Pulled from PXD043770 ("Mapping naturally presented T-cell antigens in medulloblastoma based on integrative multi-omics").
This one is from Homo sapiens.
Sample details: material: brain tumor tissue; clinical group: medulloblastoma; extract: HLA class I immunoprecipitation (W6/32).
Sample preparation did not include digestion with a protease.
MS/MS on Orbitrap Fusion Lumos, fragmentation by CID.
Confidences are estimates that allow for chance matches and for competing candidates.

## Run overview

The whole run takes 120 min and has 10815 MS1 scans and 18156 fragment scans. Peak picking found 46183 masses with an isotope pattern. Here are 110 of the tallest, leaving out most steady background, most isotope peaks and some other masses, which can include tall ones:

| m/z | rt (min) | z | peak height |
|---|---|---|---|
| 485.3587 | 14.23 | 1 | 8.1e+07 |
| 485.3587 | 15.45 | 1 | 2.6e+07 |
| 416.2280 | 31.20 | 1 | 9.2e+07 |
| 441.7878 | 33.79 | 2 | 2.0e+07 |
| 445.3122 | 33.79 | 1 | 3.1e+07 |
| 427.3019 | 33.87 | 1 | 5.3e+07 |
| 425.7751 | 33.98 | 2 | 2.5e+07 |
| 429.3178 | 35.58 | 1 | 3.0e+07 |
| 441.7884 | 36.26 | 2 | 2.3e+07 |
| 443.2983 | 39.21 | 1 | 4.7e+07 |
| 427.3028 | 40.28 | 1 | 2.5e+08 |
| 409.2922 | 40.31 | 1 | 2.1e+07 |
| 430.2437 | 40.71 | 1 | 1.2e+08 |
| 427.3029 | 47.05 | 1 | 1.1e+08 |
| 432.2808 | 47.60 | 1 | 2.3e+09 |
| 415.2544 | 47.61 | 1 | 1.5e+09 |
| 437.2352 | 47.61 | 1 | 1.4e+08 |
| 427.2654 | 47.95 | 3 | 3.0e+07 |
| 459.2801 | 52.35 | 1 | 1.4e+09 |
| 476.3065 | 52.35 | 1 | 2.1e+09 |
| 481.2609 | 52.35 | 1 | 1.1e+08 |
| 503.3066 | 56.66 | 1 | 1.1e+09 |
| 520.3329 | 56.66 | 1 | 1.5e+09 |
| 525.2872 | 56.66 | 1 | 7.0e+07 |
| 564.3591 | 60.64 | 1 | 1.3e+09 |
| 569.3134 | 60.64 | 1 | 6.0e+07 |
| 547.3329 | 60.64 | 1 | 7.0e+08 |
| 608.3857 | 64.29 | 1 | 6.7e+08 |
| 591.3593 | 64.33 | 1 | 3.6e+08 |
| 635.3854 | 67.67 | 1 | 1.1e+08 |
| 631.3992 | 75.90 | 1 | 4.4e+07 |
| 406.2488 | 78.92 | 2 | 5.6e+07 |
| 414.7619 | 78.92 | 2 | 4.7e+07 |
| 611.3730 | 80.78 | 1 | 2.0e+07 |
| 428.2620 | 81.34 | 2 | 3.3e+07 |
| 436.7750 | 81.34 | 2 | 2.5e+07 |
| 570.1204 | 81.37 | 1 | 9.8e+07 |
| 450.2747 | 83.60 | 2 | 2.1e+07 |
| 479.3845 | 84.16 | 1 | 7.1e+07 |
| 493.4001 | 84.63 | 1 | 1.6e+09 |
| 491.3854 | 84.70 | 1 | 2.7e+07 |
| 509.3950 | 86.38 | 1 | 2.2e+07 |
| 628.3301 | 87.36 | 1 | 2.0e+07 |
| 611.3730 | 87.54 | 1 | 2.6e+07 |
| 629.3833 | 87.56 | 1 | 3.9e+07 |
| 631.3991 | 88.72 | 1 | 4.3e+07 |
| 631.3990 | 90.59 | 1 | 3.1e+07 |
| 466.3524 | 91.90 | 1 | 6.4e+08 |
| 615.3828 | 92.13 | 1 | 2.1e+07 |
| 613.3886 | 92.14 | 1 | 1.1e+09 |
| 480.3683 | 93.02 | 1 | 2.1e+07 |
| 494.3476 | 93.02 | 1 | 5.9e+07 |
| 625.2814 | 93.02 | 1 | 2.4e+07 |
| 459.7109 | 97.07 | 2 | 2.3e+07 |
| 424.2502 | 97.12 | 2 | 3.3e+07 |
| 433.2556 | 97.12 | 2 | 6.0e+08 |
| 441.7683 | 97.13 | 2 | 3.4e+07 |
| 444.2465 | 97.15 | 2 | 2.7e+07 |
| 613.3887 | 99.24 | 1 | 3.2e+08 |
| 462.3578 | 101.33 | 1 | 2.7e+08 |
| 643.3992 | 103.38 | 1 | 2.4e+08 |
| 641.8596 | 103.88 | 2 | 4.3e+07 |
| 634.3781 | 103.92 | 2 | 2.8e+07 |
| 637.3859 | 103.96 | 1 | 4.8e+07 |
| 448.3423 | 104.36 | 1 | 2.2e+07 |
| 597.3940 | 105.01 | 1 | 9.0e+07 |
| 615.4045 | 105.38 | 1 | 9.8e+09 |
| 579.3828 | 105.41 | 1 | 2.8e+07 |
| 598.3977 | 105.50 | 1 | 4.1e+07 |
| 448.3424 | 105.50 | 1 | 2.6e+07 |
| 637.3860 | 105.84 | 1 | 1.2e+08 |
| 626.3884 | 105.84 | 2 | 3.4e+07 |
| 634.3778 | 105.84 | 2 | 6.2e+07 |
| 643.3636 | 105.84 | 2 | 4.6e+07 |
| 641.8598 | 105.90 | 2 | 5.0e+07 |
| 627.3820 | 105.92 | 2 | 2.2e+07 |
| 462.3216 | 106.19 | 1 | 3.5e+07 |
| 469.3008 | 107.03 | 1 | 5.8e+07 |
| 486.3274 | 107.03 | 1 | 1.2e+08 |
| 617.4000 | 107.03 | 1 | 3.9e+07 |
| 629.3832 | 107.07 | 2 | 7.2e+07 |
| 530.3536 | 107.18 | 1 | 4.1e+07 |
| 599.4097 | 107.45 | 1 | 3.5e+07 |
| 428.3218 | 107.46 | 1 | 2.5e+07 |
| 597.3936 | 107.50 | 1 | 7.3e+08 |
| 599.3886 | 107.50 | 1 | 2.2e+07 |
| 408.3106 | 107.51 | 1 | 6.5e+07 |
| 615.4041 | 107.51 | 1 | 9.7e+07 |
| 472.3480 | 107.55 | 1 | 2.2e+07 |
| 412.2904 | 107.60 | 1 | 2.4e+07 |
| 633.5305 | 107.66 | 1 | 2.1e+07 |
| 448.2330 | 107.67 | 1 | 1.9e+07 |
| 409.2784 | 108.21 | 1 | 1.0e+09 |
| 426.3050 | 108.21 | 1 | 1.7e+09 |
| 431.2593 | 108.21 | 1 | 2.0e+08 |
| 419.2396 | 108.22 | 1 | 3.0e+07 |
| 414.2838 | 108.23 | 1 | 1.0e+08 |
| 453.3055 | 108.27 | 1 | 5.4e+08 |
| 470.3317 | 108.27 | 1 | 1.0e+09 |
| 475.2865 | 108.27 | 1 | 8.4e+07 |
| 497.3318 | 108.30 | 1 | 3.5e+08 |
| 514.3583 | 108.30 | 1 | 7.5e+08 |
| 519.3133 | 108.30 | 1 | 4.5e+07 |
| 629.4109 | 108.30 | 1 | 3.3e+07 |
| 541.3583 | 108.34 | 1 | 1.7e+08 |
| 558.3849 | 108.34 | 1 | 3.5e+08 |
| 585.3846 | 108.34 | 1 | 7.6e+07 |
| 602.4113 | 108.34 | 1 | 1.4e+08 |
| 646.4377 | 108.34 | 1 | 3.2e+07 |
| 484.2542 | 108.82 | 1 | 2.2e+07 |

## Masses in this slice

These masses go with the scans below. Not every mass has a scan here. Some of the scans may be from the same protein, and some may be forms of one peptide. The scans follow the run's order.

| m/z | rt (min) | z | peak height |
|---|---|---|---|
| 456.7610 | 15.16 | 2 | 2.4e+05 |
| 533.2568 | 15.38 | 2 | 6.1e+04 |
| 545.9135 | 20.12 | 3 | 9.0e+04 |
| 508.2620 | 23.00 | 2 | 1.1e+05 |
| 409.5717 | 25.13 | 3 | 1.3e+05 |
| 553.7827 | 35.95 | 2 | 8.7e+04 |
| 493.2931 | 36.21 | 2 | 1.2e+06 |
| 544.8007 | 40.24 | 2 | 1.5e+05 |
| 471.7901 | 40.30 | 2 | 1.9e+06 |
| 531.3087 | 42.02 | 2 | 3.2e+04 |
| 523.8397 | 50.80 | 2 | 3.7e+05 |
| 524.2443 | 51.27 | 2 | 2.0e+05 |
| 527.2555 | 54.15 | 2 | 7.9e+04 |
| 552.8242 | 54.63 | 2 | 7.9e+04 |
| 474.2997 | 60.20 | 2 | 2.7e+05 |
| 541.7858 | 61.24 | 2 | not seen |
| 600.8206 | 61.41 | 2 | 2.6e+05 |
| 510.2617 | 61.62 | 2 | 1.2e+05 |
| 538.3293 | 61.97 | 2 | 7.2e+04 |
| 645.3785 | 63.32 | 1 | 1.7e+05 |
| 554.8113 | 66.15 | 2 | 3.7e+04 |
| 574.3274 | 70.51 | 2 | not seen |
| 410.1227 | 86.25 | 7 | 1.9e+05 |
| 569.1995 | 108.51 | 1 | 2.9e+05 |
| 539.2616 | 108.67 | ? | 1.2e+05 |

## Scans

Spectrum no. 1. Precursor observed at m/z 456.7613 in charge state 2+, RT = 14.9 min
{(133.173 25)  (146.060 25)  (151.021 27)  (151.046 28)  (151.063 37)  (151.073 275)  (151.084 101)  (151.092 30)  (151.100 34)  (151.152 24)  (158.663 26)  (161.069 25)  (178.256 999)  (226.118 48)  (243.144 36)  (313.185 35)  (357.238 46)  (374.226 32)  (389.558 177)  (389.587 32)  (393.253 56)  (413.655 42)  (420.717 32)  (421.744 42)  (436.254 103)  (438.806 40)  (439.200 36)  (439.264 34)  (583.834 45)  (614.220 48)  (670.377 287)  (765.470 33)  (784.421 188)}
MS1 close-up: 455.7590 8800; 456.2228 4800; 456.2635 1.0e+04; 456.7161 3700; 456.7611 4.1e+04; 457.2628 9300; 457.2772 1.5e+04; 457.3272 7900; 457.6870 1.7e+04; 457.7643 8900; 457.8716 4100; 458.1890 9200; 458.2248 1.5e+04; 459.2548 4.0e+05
Ion assignments: -
Matches: none found

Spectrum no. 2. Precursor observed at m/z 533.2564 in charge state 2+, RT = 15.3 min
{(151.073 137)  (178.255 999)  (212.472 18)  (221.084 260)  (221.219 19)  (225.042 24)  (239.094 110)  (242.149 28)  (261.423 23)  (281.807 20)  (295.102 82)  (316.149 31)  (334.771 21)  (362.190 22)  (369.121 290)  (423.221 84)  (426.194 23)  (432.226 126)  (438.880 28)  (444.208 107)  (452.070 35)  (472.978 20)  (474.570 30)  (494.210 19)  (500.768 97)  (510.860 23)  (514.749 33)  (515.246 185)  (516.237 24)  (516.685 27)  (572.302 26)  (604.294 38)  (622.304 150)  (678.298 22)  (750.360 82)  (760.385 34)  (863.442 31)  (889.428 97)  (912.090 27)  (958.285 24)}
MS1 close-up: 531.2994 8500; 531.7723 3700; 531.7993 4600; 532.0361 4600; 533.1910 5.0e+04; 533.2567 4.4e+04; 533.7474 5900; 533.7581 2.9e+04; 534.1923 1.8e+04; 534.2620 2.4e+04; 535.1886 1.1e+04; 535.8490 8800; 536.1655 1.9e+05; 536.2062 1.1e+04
Ion assignments:
316.149	b_3
423.221	y_8-H2O^2+
426.194	b_4-H2O
432.226	y_8^2+
444.208	b_4
494.210	y_5
572.302	b_5
604.294	y_6-H2O
622.304	y_6
750.360	y_7
760.385	b_7
863.442	y_8
889.428	b_8
Matches:
  SDLQKTSEGT | confident
From: Hepatoma-derived growth factor-related protein 3 (HDGFL3, Q9Y3E1)

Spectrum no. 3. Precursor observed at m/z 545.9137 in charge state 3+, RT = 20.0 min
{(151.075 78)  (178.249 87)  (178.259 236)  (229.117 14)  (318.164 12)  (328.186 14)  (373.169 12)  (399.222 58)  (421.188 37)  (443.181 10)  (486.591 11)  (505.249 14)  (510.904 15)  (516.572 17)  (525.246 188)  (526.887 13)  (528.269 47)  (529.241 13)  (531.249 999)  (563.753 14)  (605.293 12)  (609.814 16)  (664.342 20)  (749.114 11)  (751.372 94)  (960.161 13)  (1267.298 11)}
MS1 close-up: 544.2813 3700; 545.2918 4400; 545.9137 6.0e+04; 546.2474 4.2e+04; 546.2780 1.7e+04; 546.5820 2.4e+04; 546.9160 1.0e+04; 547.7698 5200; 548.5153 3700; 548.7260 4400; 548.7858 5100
Ion assignments: -
Matches: unassigned

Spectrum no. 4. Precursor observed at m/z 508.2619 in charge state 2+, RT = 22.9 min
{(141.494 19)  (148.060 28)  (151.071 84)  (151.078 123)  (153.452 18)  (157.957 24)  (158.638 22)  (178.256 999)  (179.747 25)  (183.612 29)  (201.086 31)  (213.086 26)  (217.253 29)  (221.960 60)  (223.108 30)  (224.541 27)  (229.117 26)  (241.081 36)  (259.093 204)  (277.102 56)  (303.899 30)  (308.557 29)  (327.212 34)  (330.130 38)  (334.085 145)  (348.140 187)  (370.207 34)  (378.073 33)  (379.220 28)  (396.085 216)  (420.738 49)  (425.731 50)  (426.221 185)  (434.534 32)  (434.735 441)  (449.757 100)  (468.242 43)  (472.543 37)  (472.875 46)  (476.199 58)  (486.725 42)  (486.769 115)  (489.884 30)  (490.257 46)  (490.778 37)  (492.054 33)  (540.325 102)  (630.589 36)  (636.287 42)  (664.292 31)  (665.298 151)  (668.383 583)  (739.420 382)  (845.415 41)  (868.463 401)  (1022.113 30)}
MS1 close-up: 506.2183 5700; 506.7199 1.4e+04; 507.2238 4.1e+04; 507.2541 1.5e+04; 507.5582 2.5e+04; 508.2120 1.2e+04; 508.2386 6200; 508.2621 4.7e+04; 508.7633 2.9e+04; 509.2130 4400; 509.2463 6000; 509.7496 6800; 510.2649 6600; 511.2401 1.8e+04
Ion assignments:
148.060	y_1
201.086	int AE
259.093	y_2-H2O
277.102	y_2
327.212	b_3
330.130	y_3-H2O
348.140	y_3
425.731	b_8-H2O^2+
426.221	b_8-NH3^2+
434.735	b_8^2+
476.199	y_4
540.325	b_5
668.383	b_6
739.420	b_7
845.415	y_7
868.463	b_8
Matches:
  GLRNVQAEE | confident
From: ATP synthase F(1) complex subunit alpha, mitochondrial (ATP5F1A, P25705)

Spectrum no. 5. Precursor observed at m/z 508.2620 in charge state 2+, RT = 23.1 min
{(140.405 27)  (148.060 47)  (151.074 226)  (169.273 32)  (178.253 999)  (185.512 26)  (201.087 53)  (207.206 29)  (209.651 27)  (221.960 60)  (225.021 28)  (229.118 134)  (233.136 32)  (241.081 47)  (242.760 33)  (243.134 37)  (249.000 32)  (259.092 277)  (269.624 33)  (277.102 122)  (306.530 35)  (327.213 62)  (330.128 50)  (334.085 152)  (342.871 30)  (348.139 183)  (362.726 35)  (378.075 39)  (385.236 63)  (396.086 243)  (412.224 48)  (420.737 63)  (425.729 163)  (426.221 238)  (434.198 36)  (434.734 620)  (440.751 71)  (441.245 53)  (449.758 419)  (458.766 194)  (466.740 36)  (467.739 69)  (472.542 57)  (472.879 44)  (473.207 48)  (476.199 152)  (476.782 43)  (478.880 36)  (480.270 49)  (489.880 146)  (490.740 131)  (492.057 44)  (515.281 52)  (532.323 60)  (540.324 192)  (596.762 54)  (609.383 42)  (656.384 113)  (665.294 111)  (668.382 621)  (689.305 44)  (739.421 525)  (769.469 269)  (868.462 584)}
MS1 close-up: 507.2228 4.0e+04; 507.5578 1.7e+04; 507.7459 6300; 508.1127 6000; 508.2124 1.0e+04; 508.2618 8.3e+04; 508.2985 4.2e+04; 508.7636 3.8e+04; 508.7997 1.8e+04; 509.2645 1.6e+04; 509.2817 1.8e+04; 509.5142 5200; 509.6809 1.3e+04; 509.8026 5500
The same precursor as scan 4 and at about the same time. Recurring here: that scan's b_6, b_7, b_8, b_8^2+, y_1, y_2, y_3 and y_4.
Ion assignments:
148.060	y_1
201.087	int AE
259.092	y_2-H2O
277.102	y_2
327.213	b_3
330.128	y_3-H2O
348.139	y_3
425.729	b_8-H2O^2+
426.221	b_8-NH3^2+
434.734	b_8^2+
476.199	y_4
540.324	b_5
668.382	b_6
689.305	y_6
739.421	b_7
868.462	b_8
Matches:
  GLRNVQAEE | confident
From: ATP synthase F(1) complex subunit alpha, mitochondrial (ATP5F1A, P25705)

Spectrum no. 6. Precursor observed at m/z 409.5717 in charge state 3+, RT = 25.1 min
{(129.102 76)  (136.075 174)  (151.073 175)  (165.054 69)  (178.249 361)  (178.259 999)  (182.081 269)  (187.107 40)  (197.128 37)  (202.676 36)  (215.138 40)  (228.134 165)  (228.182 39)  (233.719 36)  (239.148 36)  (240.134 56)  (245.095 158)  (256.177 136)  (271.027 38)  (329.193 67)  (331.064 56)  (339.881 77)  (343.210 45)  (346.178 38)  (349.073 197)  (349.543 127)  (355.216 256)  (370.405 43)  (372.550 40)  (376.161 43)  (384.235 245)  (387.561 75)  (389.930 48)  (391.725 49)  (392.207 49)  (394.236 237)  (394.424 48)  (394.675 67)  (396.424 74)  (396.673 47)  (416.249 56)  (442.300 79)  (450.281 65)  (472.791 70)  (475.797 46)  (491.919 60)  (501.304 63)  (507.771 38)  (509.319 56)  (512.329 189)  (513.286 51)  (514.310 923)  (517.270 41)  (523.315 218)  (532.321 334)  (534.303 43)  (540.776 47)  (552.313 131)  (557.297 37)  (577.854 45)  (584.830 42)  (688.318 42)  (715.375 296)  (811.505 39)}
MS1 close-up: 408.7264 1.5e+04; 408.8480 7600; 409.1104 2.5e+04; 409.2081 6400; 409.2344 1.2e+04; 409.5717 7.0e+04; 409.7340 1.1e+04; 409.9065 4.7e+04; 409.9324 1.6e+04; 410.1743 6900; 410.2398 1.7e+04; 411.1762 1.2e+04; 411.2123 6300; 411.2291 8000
Ion assignments:
136.075	Imm-Y
182.081	y_1
228.182	a_2
239.148	b_2-NH3
256.177	b_2
329.193	b_5-H2O^2+
384.235	b_3
416.249	b_6^2+
472.791	b_7^2+
512.329	b_4
514.310	b_8-H2O^2+
523.315	b_8^2+
534.303	y_4-H2O
552.313	y_4
715.375	y_5
Matches:
  RVQKYRITY | confident
From: Collagen alpha-1(XII) chain (COL12A1, Q99715)

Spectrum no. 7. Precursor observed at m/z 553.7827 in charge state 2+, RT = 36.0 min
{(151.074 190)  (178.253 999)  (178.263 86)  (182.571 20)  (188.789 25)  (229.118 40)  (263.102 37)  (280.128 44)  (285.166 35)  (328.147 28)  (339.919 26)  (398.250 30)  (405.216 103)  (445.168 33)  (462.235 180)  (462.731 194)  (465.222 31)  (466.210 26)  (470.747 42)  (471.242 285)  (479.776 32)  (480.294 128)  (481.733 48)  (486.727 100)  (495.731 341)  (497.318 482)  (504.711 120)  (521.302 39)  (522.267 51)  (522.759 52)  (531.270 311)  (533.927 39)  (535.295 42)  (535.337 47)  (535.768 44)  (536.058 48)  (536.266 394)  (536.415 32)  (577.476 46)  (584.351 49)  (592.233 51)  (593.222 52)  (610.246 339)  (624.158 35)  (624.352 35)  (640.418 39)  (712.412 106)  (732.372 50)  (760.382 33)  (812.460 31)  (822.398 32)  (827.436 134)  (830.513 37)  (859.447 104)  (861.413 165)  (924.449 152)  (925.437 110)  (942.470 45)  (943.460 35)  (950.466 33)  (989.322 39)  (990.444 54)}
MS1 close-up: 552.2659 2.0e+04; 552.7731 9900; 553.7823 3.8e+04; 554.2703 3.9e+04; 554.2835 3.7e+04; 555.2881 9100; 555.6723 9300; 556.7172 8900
Ion assignments:
263.102	y_2-NH3
280.128	y_2
285.166	b_2
398.250	b_3
405.216	b_7-H2O^2+
445.168	int SQDN
462.235	b_8-H2O^2+
462.731	b_8-NH3^2+
471.242	b_8^2+
480.294	b_4-NH3
497.318	b_4
584.351	b_5
592.233	y_5-H2O
593.222	y_5-NH3
610.246	y_5
712.412	b_6
822.398	y_7
827.436	b_7
924.449	b_8-NH3
Matches:
  QRLVSQDNF | confident
From: Spectrin beta chain, non-erythrocytic 1 (SPTBN1, Q01082) (or a close relative)

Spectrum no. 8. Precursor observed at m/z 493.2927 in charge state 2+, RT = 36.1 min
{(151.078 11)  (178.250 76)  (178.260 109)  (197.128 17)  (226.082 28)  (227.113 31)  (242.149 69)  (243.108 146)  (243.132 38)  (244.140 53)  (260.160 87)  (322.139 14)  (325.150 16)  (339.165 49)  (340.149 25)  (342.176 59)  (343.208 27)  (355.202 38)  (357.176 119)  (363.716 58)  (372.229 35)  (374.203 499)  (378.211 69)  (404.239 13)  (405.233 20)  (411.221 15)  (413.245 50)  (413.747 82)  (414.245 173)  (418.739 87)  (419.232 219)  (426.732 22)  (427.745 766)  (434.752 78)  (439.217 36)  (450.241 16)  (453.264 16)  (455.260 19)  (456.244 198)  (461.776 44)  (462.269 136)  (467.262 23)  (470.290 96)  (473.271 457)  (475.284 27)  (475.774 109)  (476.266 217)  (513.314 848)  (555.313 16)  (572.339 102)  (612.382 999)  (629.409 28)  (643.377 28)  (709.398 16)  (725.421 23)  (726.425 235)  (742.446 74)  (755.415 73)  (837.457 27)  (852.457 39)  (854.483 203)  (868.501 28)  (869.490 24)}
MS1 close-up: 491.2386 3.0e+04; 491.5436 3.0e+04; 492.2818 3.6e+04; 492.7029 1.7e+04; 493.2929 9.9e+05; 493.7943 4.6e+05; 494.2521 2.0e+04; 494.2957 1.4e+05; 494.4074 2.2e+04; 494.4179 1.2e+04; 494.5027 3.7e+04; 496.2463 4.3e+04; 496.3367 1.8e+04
Ion assignments:
227.113	b_2-NH3
242.149	y_2-H2O
243.108	int NQ
243.132	y_2-NH3
244.140	b_2
260.160	y_2
342.176	int VNQ
343.208	b_3
355.202	b_7-NH3^2+
357.176	y_3-NH3
363.716	b_7^2+
374.203	y_3
414.245	b_4
418.739	b_8-H2O^2+
419.232	b_8-NH3^2+
427.745	b_8^2+
455.260	y_4-H2O
456.244	y_4-NH3
473.271	y_4
513.314	b_5
555.313	y_5-NH3
572.339	y_5
612.382	b_6
643.377	y_6
709.398	b_7-NH3
725.421	y_7-NH3
726.425	b_7
742.446	y_7
837.457	b_8-NH3
854.483	b_8
Matches:
  SRVAVVNQI | confident
From: Spectrin beta chain, non-erythrocytic 1 (SPTBN1, Q01082)

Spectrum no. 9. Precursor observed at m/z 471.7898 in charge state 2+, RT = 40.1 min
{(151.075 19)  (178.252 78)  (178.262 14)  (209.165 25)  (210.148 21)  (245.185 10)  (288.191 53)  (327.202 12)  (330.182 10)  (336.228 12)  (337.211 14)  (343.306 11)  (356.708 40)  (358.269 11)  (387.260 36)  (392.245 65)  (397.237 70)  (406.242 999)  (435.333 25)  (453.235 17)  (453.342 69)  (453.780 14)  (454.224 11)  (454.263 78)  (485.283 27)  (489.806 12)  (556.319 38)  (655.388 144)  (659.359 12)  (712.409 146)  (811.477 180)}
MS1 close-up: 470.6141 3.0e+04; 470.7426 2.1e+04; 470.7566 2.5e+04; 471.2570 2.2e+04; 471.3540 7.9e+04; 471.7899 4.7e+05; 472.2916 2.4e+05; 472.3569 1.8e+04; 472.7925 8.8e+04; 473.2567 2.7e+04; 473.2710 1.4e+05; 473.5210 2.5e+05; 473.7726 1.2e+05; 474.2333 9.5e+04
Ion assignments:
288.191	y_3
327.202	int VAVG
356.708	b_7^2+
387.260	y_4
397.237	b_8-H2O^2+
406.242	b_8^2+
485.283	b_4
556.319	b_5
655.388	b_6
712.409	b_7
811.477	b_8
Matches:
  RQTVAVGVI | confident
From: Elongation factor 1-alpha 1 (EEF1A1, P68104) (or a close relative)

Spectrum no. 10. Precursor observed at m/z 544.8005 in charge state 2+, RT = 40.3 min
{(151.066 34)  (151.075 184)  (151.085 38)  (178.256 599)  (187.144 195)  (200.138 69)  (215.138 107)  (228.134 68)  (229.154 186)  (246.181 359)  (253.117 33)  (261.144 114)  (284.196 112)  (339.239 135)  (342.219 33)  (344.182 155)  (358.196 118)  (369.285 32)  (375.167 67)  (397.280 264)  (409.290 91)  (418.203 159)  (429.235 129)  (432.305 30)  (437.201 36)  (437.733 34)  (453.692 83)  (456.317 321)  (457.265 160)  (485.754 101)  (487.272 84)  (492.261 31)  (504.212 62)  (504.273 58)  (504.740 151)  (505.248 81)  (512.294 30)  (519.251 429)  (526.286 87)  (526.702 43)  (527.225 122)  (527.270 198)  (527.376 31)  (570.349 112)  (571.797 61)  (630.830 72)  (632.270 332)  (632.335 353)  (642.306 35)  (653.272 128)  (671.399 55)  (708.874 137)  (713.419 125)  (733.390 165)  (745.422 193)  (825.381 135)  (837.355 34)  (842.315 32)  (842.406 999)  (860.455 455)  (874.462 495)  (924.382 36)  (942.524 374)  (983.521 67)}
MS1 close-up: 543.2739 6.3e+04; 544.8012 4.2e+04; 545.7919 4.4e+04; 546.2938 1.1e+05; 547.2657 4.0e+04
Ion assignments:
187.144	a_2
215.138	b_2
344.182	b_3
418.203	y_3
437.733	y_7^2+
457.265	b_4
519.251	y_4
570.349	b_5
632.335	y_5
671.399	b_6
745.422	y_6
874.462	y_7
942.524	b_8
Matches:
  TIEIITDRQ | confident
From: Heterogeneous nuclear ribonucleoproteins A2/B1 (HNRNPA2B1, P22626)
Likely also present: NLM(+15.99)EQPIKV, 2+, precursor 544.29. Ions: b_2 228.134, y_2 246.181, b_3 375.167, y_4 456.317, b_4 504.212, b_5 632.270, y_6 713.419, b_7 842.406, y_7 860.455

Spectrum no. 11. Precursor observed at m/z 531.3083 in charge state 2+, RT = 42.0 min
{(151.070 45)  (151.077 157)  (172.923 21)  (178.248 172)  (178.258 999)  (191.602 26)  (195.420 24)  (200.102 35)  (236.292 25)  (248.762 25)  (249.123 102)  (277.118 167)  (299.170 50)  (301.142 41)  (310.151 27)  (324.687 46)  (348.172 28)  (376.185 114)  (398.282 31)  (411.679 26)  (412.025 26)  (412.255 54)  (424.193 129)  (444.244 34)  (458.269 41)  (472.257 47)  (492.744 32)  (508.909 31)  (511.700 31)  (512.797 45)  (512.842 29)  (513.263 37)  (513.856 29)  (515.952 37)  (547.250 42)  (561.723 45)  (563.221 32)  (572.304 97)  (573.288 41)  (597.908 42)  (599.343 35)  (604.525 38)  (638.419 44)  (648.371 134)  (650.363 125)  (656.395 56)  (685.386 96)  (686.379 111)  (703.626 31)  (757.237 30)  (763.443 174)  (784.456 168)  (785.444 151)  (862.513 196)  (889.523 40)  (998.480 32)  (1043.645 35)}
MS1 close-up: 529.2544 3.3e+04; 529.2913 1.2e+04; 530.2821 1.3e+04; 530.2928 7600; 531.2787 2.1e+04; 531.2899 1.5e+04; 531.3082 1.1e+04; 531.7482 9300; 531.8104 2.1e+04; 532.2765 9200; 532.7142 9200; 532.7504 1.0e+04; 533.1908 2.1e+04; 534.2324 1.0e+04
Ion assignments:
200.102	b_2
299.170	b_3
310.151	y_3
412.255	b_4
424.193	y_4
638.419	b_6
650.363	y_6
763.443	y_7
862.513	y_8
889.523	b_8
Matches:
  AQVIILNHPG | confident
From: Elongation factor 1-alpha 1 (EEF1A1, P68104) (or a close relative)

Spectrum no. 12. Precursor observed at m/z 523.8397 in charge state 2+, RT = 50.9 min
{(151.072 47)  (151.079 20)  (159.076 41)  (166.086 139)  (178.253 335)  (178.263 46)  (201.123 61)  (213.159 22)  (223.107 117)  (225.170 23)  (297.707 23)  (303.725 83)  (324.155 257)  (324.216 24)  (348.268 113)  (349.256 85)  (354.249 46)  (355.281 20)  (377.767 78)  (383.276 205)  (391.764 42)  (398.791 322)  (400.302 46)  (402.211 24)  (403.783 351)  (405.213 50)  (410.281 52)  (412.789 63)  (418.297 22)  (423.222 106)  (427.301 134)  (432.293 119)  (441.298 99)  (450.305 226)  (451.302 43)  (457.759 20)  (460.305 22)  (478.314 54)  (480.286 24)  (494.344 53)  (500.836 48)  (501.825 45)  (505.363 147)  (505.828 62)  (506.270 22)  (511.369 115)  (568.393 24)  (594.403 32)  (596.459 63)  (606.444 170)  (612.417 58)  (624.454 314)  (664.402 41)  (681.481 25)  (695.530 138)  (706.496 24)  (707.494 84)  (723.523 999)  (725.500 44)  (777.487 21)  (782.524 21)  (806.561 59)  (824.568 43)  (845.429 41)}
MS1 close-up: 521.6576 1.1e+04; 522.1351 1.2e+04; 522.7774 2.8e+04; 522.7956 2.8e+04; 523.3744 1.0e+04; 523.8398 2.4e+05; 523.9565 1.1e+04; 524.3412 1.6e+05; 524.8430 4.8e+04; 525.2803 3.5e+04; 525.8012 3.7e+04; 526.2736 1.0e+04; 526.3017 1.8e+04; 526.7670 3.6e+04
Ion assignments:
159.076	int TG
166.086	y_1
201.123	int VT
213.159	int IV
223.107	y_2
303.725	b_5-H2O^2+
324.155	y_3
355.281	a_3
383.276	b_3
403.783	b_7-H2O^2+
405.213	y_4-H2O
412.789	b_7^2+
423.222	y_4
432.293	b_8-H2O^2+
441.298	b_8^2+
494.344	b_4-NH3
511.369	b_4
596.459	a_5
606.444	b_5-H2O
624.454	b_5
664.402	y_6
695.530	a_6
706.496	b_6-NH3
723.523	b_6
777.487	y_7
806.561	b_7-H2O
824.568	b_7
Matches:
  RILKIVTGF | confident
From: Serine/threonine-protein phosphatase 4 regulatory subunit 2 (PPP4R2, Q9NY27)

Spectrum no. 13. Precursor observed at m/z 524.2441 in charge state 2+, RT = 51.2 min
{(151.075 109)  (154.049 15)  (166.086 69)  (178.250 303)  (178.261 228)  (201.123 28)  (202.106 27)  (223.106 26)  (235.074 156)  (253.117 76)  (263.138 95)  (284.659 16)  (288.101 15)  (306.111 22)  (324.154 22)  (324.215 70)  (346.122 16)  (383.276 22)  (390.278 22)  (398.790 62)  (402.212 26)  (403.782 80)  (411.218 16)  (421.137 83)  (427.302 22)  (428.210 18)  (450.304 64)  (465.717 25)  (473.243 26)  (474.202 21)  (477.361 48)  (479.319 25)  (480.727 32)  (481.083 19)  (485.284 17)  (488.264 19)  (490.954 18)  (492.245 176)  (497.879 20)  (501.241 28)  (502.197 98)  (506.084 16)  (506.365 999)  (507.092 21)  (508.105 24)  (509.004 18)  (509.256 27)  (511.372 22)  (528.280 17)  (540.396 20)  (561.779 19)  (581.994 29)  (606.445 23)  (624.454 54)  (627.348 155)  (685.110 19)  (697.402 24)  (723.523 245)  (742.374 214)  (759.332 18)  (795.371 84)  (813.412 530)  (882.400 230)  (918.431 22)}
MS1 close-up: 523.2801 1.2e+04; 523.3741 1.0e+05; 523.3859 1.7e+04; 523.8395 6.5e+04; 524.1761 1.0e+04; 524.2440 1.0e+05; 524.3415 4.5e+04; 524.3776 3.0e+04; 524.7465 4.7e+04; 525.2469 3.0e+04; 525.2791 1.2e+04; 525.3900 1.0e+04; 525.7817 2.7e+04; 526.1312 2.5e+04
Ion assignments:
166.086	y_1
235.074	b_2
253.117	y_2
288.101	b_3-H2O
306.111	b_3
421.137	b_4
480.727	y_8^2+
492.245	p-CH4SO^2+
502.197	b_5-H2O
528.280	y_4
627.348	y_5
742.374	y_6
795.371	b_7
813.412	y_7
882.400	b_8
Matches:
  SM(+15.99)ADVKFSF | confident
From: Scaffold protein ILK (ILK, Q13418)
Likely also present: RILKIVTGF, 2+, precursor 523.84. Ions: y_2 223.106, y_3 324.154, b_3 383.276, b_4 511.372, b_5 624.454, b_6 723.523

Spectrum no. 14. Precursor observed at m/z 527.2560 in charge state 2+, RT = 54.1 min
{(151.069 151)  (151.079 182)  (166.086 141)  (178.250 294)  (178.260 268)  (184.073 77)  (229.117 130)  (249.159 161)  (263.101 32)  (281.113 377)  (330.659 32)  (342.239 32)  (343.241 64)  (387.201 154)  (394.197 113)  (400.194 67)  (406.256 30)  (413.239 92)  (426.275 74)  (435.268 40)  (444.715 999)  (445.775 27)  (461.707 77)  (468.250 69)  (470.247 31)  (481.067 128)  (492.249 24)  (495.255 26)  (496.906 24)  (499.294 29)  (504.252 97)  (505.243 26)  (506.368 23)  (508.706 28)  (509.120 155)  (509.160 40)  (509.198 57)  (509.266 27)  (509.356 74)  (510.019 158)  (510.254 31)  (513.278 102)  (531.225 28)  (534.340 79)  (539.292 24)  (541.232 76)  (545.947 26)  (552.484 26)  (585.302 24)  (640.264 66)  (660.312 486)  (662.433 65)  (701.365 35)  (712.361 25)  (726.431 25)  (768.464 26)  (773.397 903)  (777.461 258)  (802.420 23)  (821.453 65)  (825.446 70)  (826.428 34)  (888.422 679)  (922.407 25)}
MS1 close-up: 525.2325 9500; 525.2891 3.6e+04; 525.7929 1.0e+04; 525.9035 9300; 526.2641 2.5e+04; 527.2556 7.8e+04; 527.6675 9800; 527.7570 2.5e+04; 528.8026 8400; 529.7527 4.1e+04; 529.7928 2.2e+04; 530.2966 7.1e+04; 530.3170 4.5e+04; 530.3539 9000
Ion assignments:
166.086	y_1
229.117	int DI
263.101	y_2-H2O
281.113	y_2
330.659	b_6^2+
387.201	b_7^2+
394.197	y_3
400.194	b_4
444.715	b_8^2+
495.255	p-CH4SO^2+
513.278	b_5
541.232	y_4
660.312	b_6
773.397	b_7
888.422	b_8
Matches:
  GRADIM(+15.99)IDF | confident
From: Stromelysin-3 (MMP11, P24347)

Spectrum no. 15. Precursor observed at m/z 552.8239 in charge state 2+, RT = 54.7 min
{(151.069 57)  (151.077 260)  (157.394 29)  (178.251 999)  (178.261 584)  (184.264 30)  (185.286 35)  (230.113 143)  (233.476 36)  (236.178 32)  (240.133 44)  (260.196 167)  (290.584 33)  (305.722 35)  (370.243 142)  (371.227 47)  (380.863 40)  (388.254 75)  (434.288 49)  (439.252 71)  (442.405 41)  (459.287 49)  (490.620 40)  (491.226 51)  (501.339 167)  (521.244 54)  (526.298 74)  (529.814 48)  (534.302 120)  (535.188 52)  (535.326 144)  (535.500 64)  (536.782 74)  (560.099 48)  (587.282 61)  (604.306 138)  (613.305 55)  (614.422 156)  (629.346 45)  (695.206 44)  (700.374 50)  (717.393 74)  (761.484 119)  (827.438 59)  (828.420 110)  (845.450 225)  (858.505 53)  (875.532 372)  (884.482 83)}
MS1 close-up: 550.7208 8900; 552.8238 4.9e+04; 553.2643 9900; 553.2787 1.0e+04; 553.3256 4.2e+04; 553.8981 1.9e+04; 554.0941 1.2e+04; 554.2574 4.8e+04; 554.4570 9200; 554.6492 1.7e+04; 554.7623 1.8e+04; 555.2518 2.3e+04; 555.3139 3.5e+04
Ion assignments:
230.113	b_2
260.196	y_2
370.243	y_3-H2O
371.227	y_3-NH3
388.254	y_3
491.226	b_4
501.339	y_4
587.282	b_5-NH3
604.306	b_5
614.422	y_5
700.374	b_6-NH3
717.393	b_6
761.484	y_6
827.438	b_7-H2O
828.420	b_7-NH3
845.450	b_7
858.505	y_7-NH3
875.532	y_7
Matches:
  TQNFLIQKI | confident
From: B-cell lymphoma/leukemia 10 (BCL10, O95999)

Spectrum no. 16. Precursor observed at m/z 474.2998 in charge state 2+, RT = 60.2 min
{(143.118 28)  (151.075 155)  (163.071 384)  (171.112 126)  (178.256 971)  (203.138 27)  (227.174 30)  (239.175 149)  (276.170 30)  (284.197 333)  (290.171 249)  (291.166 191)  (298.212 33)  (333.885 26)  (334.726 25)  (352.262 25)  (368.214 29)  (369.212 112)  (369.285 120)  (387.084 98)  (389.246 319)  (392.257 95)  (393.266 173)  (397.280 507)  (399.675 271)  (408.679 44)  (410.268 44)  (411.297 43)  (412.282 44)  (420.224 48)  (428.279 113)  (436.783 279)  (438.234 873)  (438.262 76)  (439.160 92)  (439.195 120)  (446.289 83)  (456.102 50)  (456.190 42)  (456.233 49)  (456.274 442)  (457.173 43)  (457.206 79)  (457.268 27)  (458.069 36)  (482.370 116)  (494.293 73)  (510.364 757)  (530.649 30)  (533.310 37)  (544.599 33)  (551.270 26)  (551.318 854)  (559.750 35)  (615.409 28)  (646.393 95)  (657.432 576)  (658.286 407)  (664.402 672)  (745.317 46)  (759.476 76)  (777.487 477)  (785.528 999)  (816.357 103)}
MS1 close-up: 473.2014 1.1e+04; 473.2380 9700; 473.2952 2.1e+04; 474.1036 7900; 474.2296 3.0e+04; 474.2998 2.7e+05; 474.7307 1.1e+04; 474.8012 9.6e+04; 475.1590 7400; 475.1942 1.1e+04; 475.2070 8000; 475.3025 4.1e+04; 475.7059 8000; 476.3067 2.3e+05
Ion assignments:
143.118	a_2
163.071	y_2
171.112	b_2
227.174	int IL
276.170	int FK
284.197	b_3
291.166	y_3
298.212	int AIL
369.285	a_4
389.246	y_7^2+
393.266	b_7^2+
397.280	b_4
411.297	int AILL
420.224	y_4-H2O
436.783	b_8^2+
438.234	y_4
482.370	a_5
510.364	b_5
533.310	y_5-H2O
551.318	y_5
646.393	y_6-H2O
657.432	b_6
664.402	y_6
759.476	y_7-H2O
777.487	y_7
785.528	b_7
Matches:
  VAILLFKSG | confident
From: Dynein light chain 1, cytoplasmic (DYNLL1, P63167) (or a close relative)

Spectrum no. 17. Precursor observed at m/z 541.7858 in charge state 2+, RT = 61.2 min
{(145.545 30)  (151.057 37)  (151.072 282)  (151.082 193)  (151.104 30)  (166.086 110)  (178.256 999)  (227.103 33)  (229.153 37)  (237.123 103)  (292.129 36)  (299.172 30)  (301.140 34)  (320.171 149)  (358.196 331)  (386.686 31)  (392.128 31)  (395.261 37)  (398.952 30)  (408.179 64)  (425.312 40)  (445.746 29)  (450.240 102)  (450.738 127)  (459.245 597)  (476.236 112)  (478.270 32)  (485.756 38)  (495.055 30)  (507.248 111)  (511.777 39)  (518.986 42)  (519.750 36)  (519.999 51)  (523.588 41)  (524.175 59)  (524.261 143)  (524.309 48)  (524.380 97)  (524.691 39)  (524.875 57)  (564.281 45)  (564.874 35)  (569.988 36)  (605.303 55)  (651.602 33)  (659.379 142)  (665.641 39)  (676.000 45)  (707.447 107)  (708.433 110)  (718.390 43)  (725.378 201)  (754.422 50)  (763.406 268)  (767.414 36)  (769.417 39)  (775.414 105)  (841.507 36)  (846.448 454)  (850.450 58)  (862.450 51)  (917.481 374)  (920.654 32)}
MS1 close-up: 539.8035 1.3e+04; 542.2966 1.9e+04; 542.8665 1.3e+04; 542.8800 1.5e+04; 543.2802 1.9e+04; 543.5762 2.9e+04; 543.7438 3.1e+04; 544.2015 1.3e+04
Ion assignments:
166.086	y_1
237.123	y_2
320.171	b_2
450.240	b_8-H2O^2+
450.738	b_8-NH3^2+
459.245	b_8^2+
478.270	y_4
605.303	b_5
718.390	b_6
763.406	y_7
846.448	b_7
917.481	b_8
Matches:
  YRIGDLQAF | confident
From: Amino acid transporter heavy chain SLC3A2 (SLC3A2, P08195)

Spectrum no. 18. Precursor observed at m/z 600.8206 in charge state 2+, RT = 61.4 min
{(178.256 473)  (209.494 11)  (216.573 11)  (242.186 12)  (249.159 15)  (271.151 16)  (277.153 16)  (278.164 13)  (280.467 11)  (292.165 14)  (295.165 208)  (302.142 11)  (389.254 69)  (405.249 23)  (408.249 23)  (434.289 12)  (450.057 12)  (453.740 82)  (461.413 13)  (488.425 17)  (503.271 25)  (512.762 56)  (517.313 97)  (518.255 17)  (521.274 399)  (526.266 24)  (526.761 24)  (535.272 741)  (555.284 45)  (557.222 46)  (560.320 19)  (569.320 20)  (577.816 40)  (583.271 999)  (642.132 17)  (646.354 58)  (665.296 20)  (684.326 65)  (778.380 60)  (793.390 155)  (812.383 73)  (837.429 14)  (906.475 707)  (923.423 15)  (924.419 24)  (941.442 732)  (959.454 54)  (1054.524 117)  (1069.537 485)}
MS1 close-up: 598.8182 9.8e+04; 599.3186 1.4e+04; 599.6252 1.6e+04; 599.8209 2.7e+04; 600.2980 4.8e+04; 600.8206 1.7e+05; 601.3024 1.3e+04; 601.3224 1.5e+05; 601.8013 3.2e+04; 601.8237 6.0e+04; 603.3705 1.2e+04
Ion assignments:
242.186	b_2
277.153	y_2-H2O
295.165	y_2
389.254	b_3
408.249	y_3
453.740	b_7^2+
517.313	b_4
526.266	b_8-H2O^2+
526.761	b_8-NH3^2+
535.272	b_8^2+
555.284	y_4
646.354	b_5
684.326	y_5
793.390	b_6
812.383	y_6
906.475	b_7
941.442	y_7-H2O
959.454	y_7
1054.524	y_8-H2O
1069.537	b_8
Matches:
  KIFQEM(+15.99)LYI | confident
From: Spectrin beta chain, non-erythrocytic 1 (SPTBN1, Q01082)

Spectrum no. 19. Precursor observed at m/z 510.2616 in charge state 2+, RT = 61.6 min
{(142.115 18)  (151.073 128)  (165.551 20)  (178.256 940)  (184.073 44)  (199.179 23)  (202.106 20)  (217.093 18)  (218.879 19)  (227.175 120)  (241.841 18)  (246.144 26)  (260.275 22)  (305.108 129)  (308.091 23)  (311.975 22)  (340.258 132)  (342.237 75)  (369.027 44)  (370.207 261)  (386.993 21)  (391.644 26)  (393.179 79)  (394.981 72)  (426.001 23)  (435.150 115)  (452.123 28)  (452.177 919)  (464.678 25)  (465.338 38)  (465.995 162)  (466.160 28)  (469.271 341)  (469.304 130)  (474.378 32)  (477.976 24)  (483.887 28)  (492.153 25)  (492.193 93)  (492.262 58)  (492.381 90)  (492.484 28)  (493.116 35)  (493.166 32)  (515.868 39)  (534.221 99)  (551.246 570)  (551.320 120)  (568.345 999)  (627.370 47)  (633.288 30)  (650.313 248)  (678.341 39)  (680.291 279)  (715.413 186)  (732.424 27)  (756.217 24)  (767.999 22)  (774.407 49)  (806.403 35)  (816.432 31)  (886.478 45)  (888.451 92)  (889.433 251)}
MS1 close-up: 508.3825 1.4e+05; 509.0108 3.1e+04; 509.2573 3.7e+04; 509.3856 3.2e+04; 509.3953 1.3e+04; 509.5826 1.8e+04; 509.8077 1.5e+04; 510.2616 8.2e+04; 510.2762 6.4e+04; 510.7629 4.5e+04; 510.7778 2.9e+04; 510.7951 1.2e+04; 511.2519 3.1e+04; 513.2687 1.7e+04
Ion assignments:
305.108	y_3
370.207	b_4
435.150	y_4-NH3
452.177	y_4
534.221	y_5-NH3
551.246	y_5
551.320	b_6-NH3
568.345	b_6
633.288	y_6-NH3
650.313	y_6
715.413	b_7
806.403	y_8
886.478	b_9
888.451	y_9-NH3
Matches:
  NVGVVVFGND | confident
From: ATP synthase F(1) complex subunit alpha, mitochondrial (ATP5F1A, P25705)
Likely also present: ILLEGTM(+15.99)NL, 2+, precursor 510.28. Ions: b_2 227.175, y_2 246.144, b_3 340.258, y_3 393.179, b_4 469.304, b_6 627.370, y_6 680.291, b_7 774.407

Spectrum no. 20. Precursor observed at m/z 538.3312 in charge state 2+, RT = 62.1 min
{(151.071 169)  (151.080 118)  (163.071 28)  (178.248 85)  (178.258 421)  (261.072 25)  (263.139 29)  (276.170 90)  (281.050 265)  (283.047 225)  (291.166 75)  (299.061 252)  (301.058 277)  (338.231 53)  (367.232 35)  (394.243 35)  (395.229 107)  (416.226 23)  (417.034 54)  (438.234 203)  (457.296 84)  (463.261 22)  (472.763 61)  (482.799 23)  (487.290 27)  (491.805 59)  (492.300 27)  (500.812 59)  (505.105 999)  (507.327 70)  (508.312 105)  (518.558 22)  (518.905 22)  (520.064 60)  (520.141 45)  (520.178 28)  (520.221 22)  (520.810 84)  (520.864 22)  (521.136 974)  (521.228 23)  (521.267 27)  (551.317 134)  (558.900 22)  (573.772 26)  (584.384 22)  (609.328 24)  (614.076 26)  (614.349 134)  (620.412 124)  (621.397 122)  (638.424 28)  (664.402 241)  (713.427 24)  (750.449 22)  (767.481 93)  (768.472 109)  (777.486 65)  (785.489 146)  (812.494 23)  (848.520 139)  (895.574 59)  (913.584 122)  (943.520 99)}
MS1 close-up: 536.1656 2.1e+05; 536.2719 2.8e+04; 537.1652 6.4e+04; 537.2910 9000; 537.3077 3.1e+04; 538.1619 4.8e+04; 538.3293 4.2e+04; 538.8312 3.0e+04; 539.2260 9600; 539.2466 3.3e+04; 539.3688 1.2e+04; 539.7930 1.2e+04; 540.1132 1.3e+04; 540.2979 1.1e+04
Against scan 16, the neutral mass is about 128.06 Da heavier. Recurring here: that scan's y_2, y_3, y_4, y_5, y_6 and y_7. Shifted by that mass, divided by the ion's charge: that scan's b_5 to 638.424 (b_6 here), b_6 to 785.489 (b_7 here), b_7 to 913.584 (b_8 here), b_7^2+ to 457.296 (b_8^2+ here), b_8^2+ to 500.812 (b_9^2+ here).
Ion assignments:
163.071	y_2
291.166	y_3
394.243	b_4-H2O
395.229	b_4-NH3
438.234	y_4
457.296	b_8^2+
491.805	b_9-H2O^2+
492.300	b_9-NH3^2+
500.812	b_9^2+
507.327	b_5-H2O
508.312	b_5-NH3
551.317	y_5
620.412	b_6-H2O
621.397	b_6-NH3
638.424	b_6
664.402	y_6
767.481	b_7-H2O
777.486	y_7
785.489	b_7
848.520	y_8
895.574	b_8-H2O
913.584	b_8
Matches:
  QVAILLFKSG | confident
From: Dynein light chain 1, cytoplasmic (DYNLL1, P63167) (or a close relative)

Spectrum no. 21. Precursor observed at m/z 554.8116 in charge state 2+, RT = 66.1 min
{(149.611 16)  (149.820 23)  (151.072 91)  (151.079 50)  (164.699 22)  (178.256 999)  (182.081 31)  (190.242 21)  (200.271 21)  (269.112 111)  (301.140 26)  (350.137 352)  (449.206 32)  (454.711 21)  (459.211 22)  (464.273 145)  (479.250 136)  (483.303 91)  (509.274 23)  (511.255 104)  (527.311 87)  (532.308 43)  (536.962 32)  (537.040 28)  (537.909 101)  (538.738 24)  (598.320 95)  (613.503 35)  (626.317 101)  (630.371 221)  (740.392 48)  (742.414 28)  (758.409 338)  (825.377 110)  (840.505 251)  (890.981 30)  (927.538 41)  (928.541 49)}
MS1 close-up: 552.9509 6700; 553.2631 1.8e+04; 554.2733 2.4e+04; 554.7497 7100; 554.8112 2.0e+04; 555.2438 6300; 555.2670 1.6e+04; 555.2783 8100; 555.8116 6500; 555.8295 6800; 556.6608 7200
Ion assignments:
182.081	y_1
269.112	y_2
464.273	b_9^2+
479.250	y_4
483.303	b_5
626.317	y_5
630.371	b_6
840.505	b_8
927.538	b_9
Matches:
  GRVGIFPISY | fairly confident
From: Sorbin and SH3 domain-containing protein 2 (SORBS2, O94875)

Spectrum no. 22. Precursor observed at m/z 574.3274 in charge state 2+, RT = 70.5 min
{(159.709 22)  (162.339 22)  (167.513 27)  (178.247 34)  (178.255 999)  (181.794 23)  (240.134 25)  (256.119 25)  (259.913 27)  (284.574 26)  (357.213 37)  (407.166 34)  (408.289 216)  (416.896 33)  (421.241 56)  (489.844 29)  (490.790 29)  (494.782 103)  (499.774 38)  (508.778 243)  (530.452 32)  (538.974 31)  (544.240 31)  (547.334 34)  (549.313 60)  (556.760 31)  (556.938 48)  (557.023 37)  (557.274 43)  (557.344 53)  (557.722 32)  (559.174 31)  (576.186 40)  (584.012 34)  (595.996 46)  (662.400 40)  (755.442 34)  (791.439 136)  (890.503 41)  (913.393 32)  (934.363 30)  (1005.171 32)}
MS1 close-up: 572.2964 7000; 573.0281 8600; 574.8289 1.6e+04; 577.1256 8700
Ion assignments:
240.134	b_3-H2O
357.213	b_4
499.774	b_9-H2O^2+
508.778	b_9^2+
549.313	y_4
662.400	y_5
755.442	b_7
791.439	y_6
890.503	y_7
Matches:
  GSLVEIRNFL | confident
From: Large ribosomal subunit protein uL6 (RPL9, P32969)

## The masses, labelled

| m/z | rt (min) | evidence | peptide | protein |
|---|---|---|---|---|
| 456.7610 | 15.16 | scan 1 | unassigned | - |
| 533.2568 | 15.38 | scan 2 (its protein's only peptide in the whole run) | SDLQKTSEGT | HDGFL3 (rests on one peptide) |
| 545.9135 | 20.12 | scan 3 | unassigned | - |
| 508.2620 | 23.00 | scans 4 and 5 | GLRNVQAEE | ATP5F1A |
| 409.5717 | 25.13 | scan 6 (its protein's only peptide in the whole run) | RVQKYRITY | COL12A1 (rests on one peptide) |
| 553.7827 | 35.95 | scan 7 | QRLVSQDNF | SPTBN1 (or a close relative) |
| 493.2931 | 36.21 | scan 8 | SRVAVVNQI | SPTBN1 |
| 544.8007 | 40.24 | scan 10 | TIEIITDRQ | HNRNPA2B1 |
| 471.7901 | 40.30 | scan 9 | RQTVAVGVI | EEF1A1 (or a close relative) |
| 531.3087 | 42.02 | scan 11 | AQVIILNHPG | EEF1A1 (or a close relative) |
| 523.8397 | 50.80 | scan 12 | RILKIVTGF | PPP4R2 |
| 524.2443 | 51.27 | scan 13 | SM(+15.99)ADVKFSF | ILK |
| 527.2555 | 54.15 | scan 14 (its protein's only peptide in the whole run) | GRADIM(+15.99)IDF | MMP11 (rests on one peptide) |
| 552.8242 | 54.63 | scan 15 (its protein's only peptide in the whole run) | TQNFLIQKI | BCL10 (rests on one peptide) |
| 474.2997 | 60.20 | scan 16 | VAILLFKSG | DYNLL1 (or a close relative) |
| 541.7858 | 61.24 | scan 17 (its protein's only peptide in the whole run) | YRIGDLQAF | SLC3A2 (rests on one peptide) |
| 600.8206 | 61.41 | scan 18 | KIFQEM(+15.99)LYI | SPTBN1 |
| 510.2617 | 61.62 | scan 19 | NVGVVVFGND | ATP5F1A |
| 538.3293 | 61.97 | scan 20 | QVAILLFKSG | DYNLL1 (or a close relative) |
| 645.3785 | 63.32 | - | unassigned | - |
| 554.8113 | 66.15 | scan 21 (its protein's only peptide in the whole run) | GRVGIFPISY | SORBS2 (rests on one peptide) |
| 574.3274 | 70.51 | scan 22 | GSLVEIRNFL | RPL9 |
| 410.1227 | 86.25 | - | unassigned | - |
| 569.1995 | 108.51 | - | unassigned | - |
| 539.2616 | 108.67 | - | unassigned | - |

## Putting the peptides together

- Scans 4, 5 and 19: 2 peptides of ATP synthase F(1) complex subunit alpha, mitochondrial (ATP5F1A, P25705). These scans cover residues 86-94 and 113-122 of its 553 residues.
- Scans 7, 8 and 18: 3 peptides of Spectrin beta chain, non-erythrocytic 1 (SPTBN1, Q01082). These scans cover residues 442-450, 532-540 and 903-911 of its 2364 residues. 1 of the peptides could also come from a close relative.
- Scans 9 and 11: 2 peptides of Elongation factor 1-alpha 1 (EEF1A1, P68104). These scans cover residues 342-351 and 430-438 of its 462 residues. Each could also come from a close relative.
- Scans 16 and 20: 2 peptides of Dynein light chain 1, cytoplasmic (DYNLL1, P63167). These scans cover residues 80-89 of its 89 residues. Each could also come from a close relative.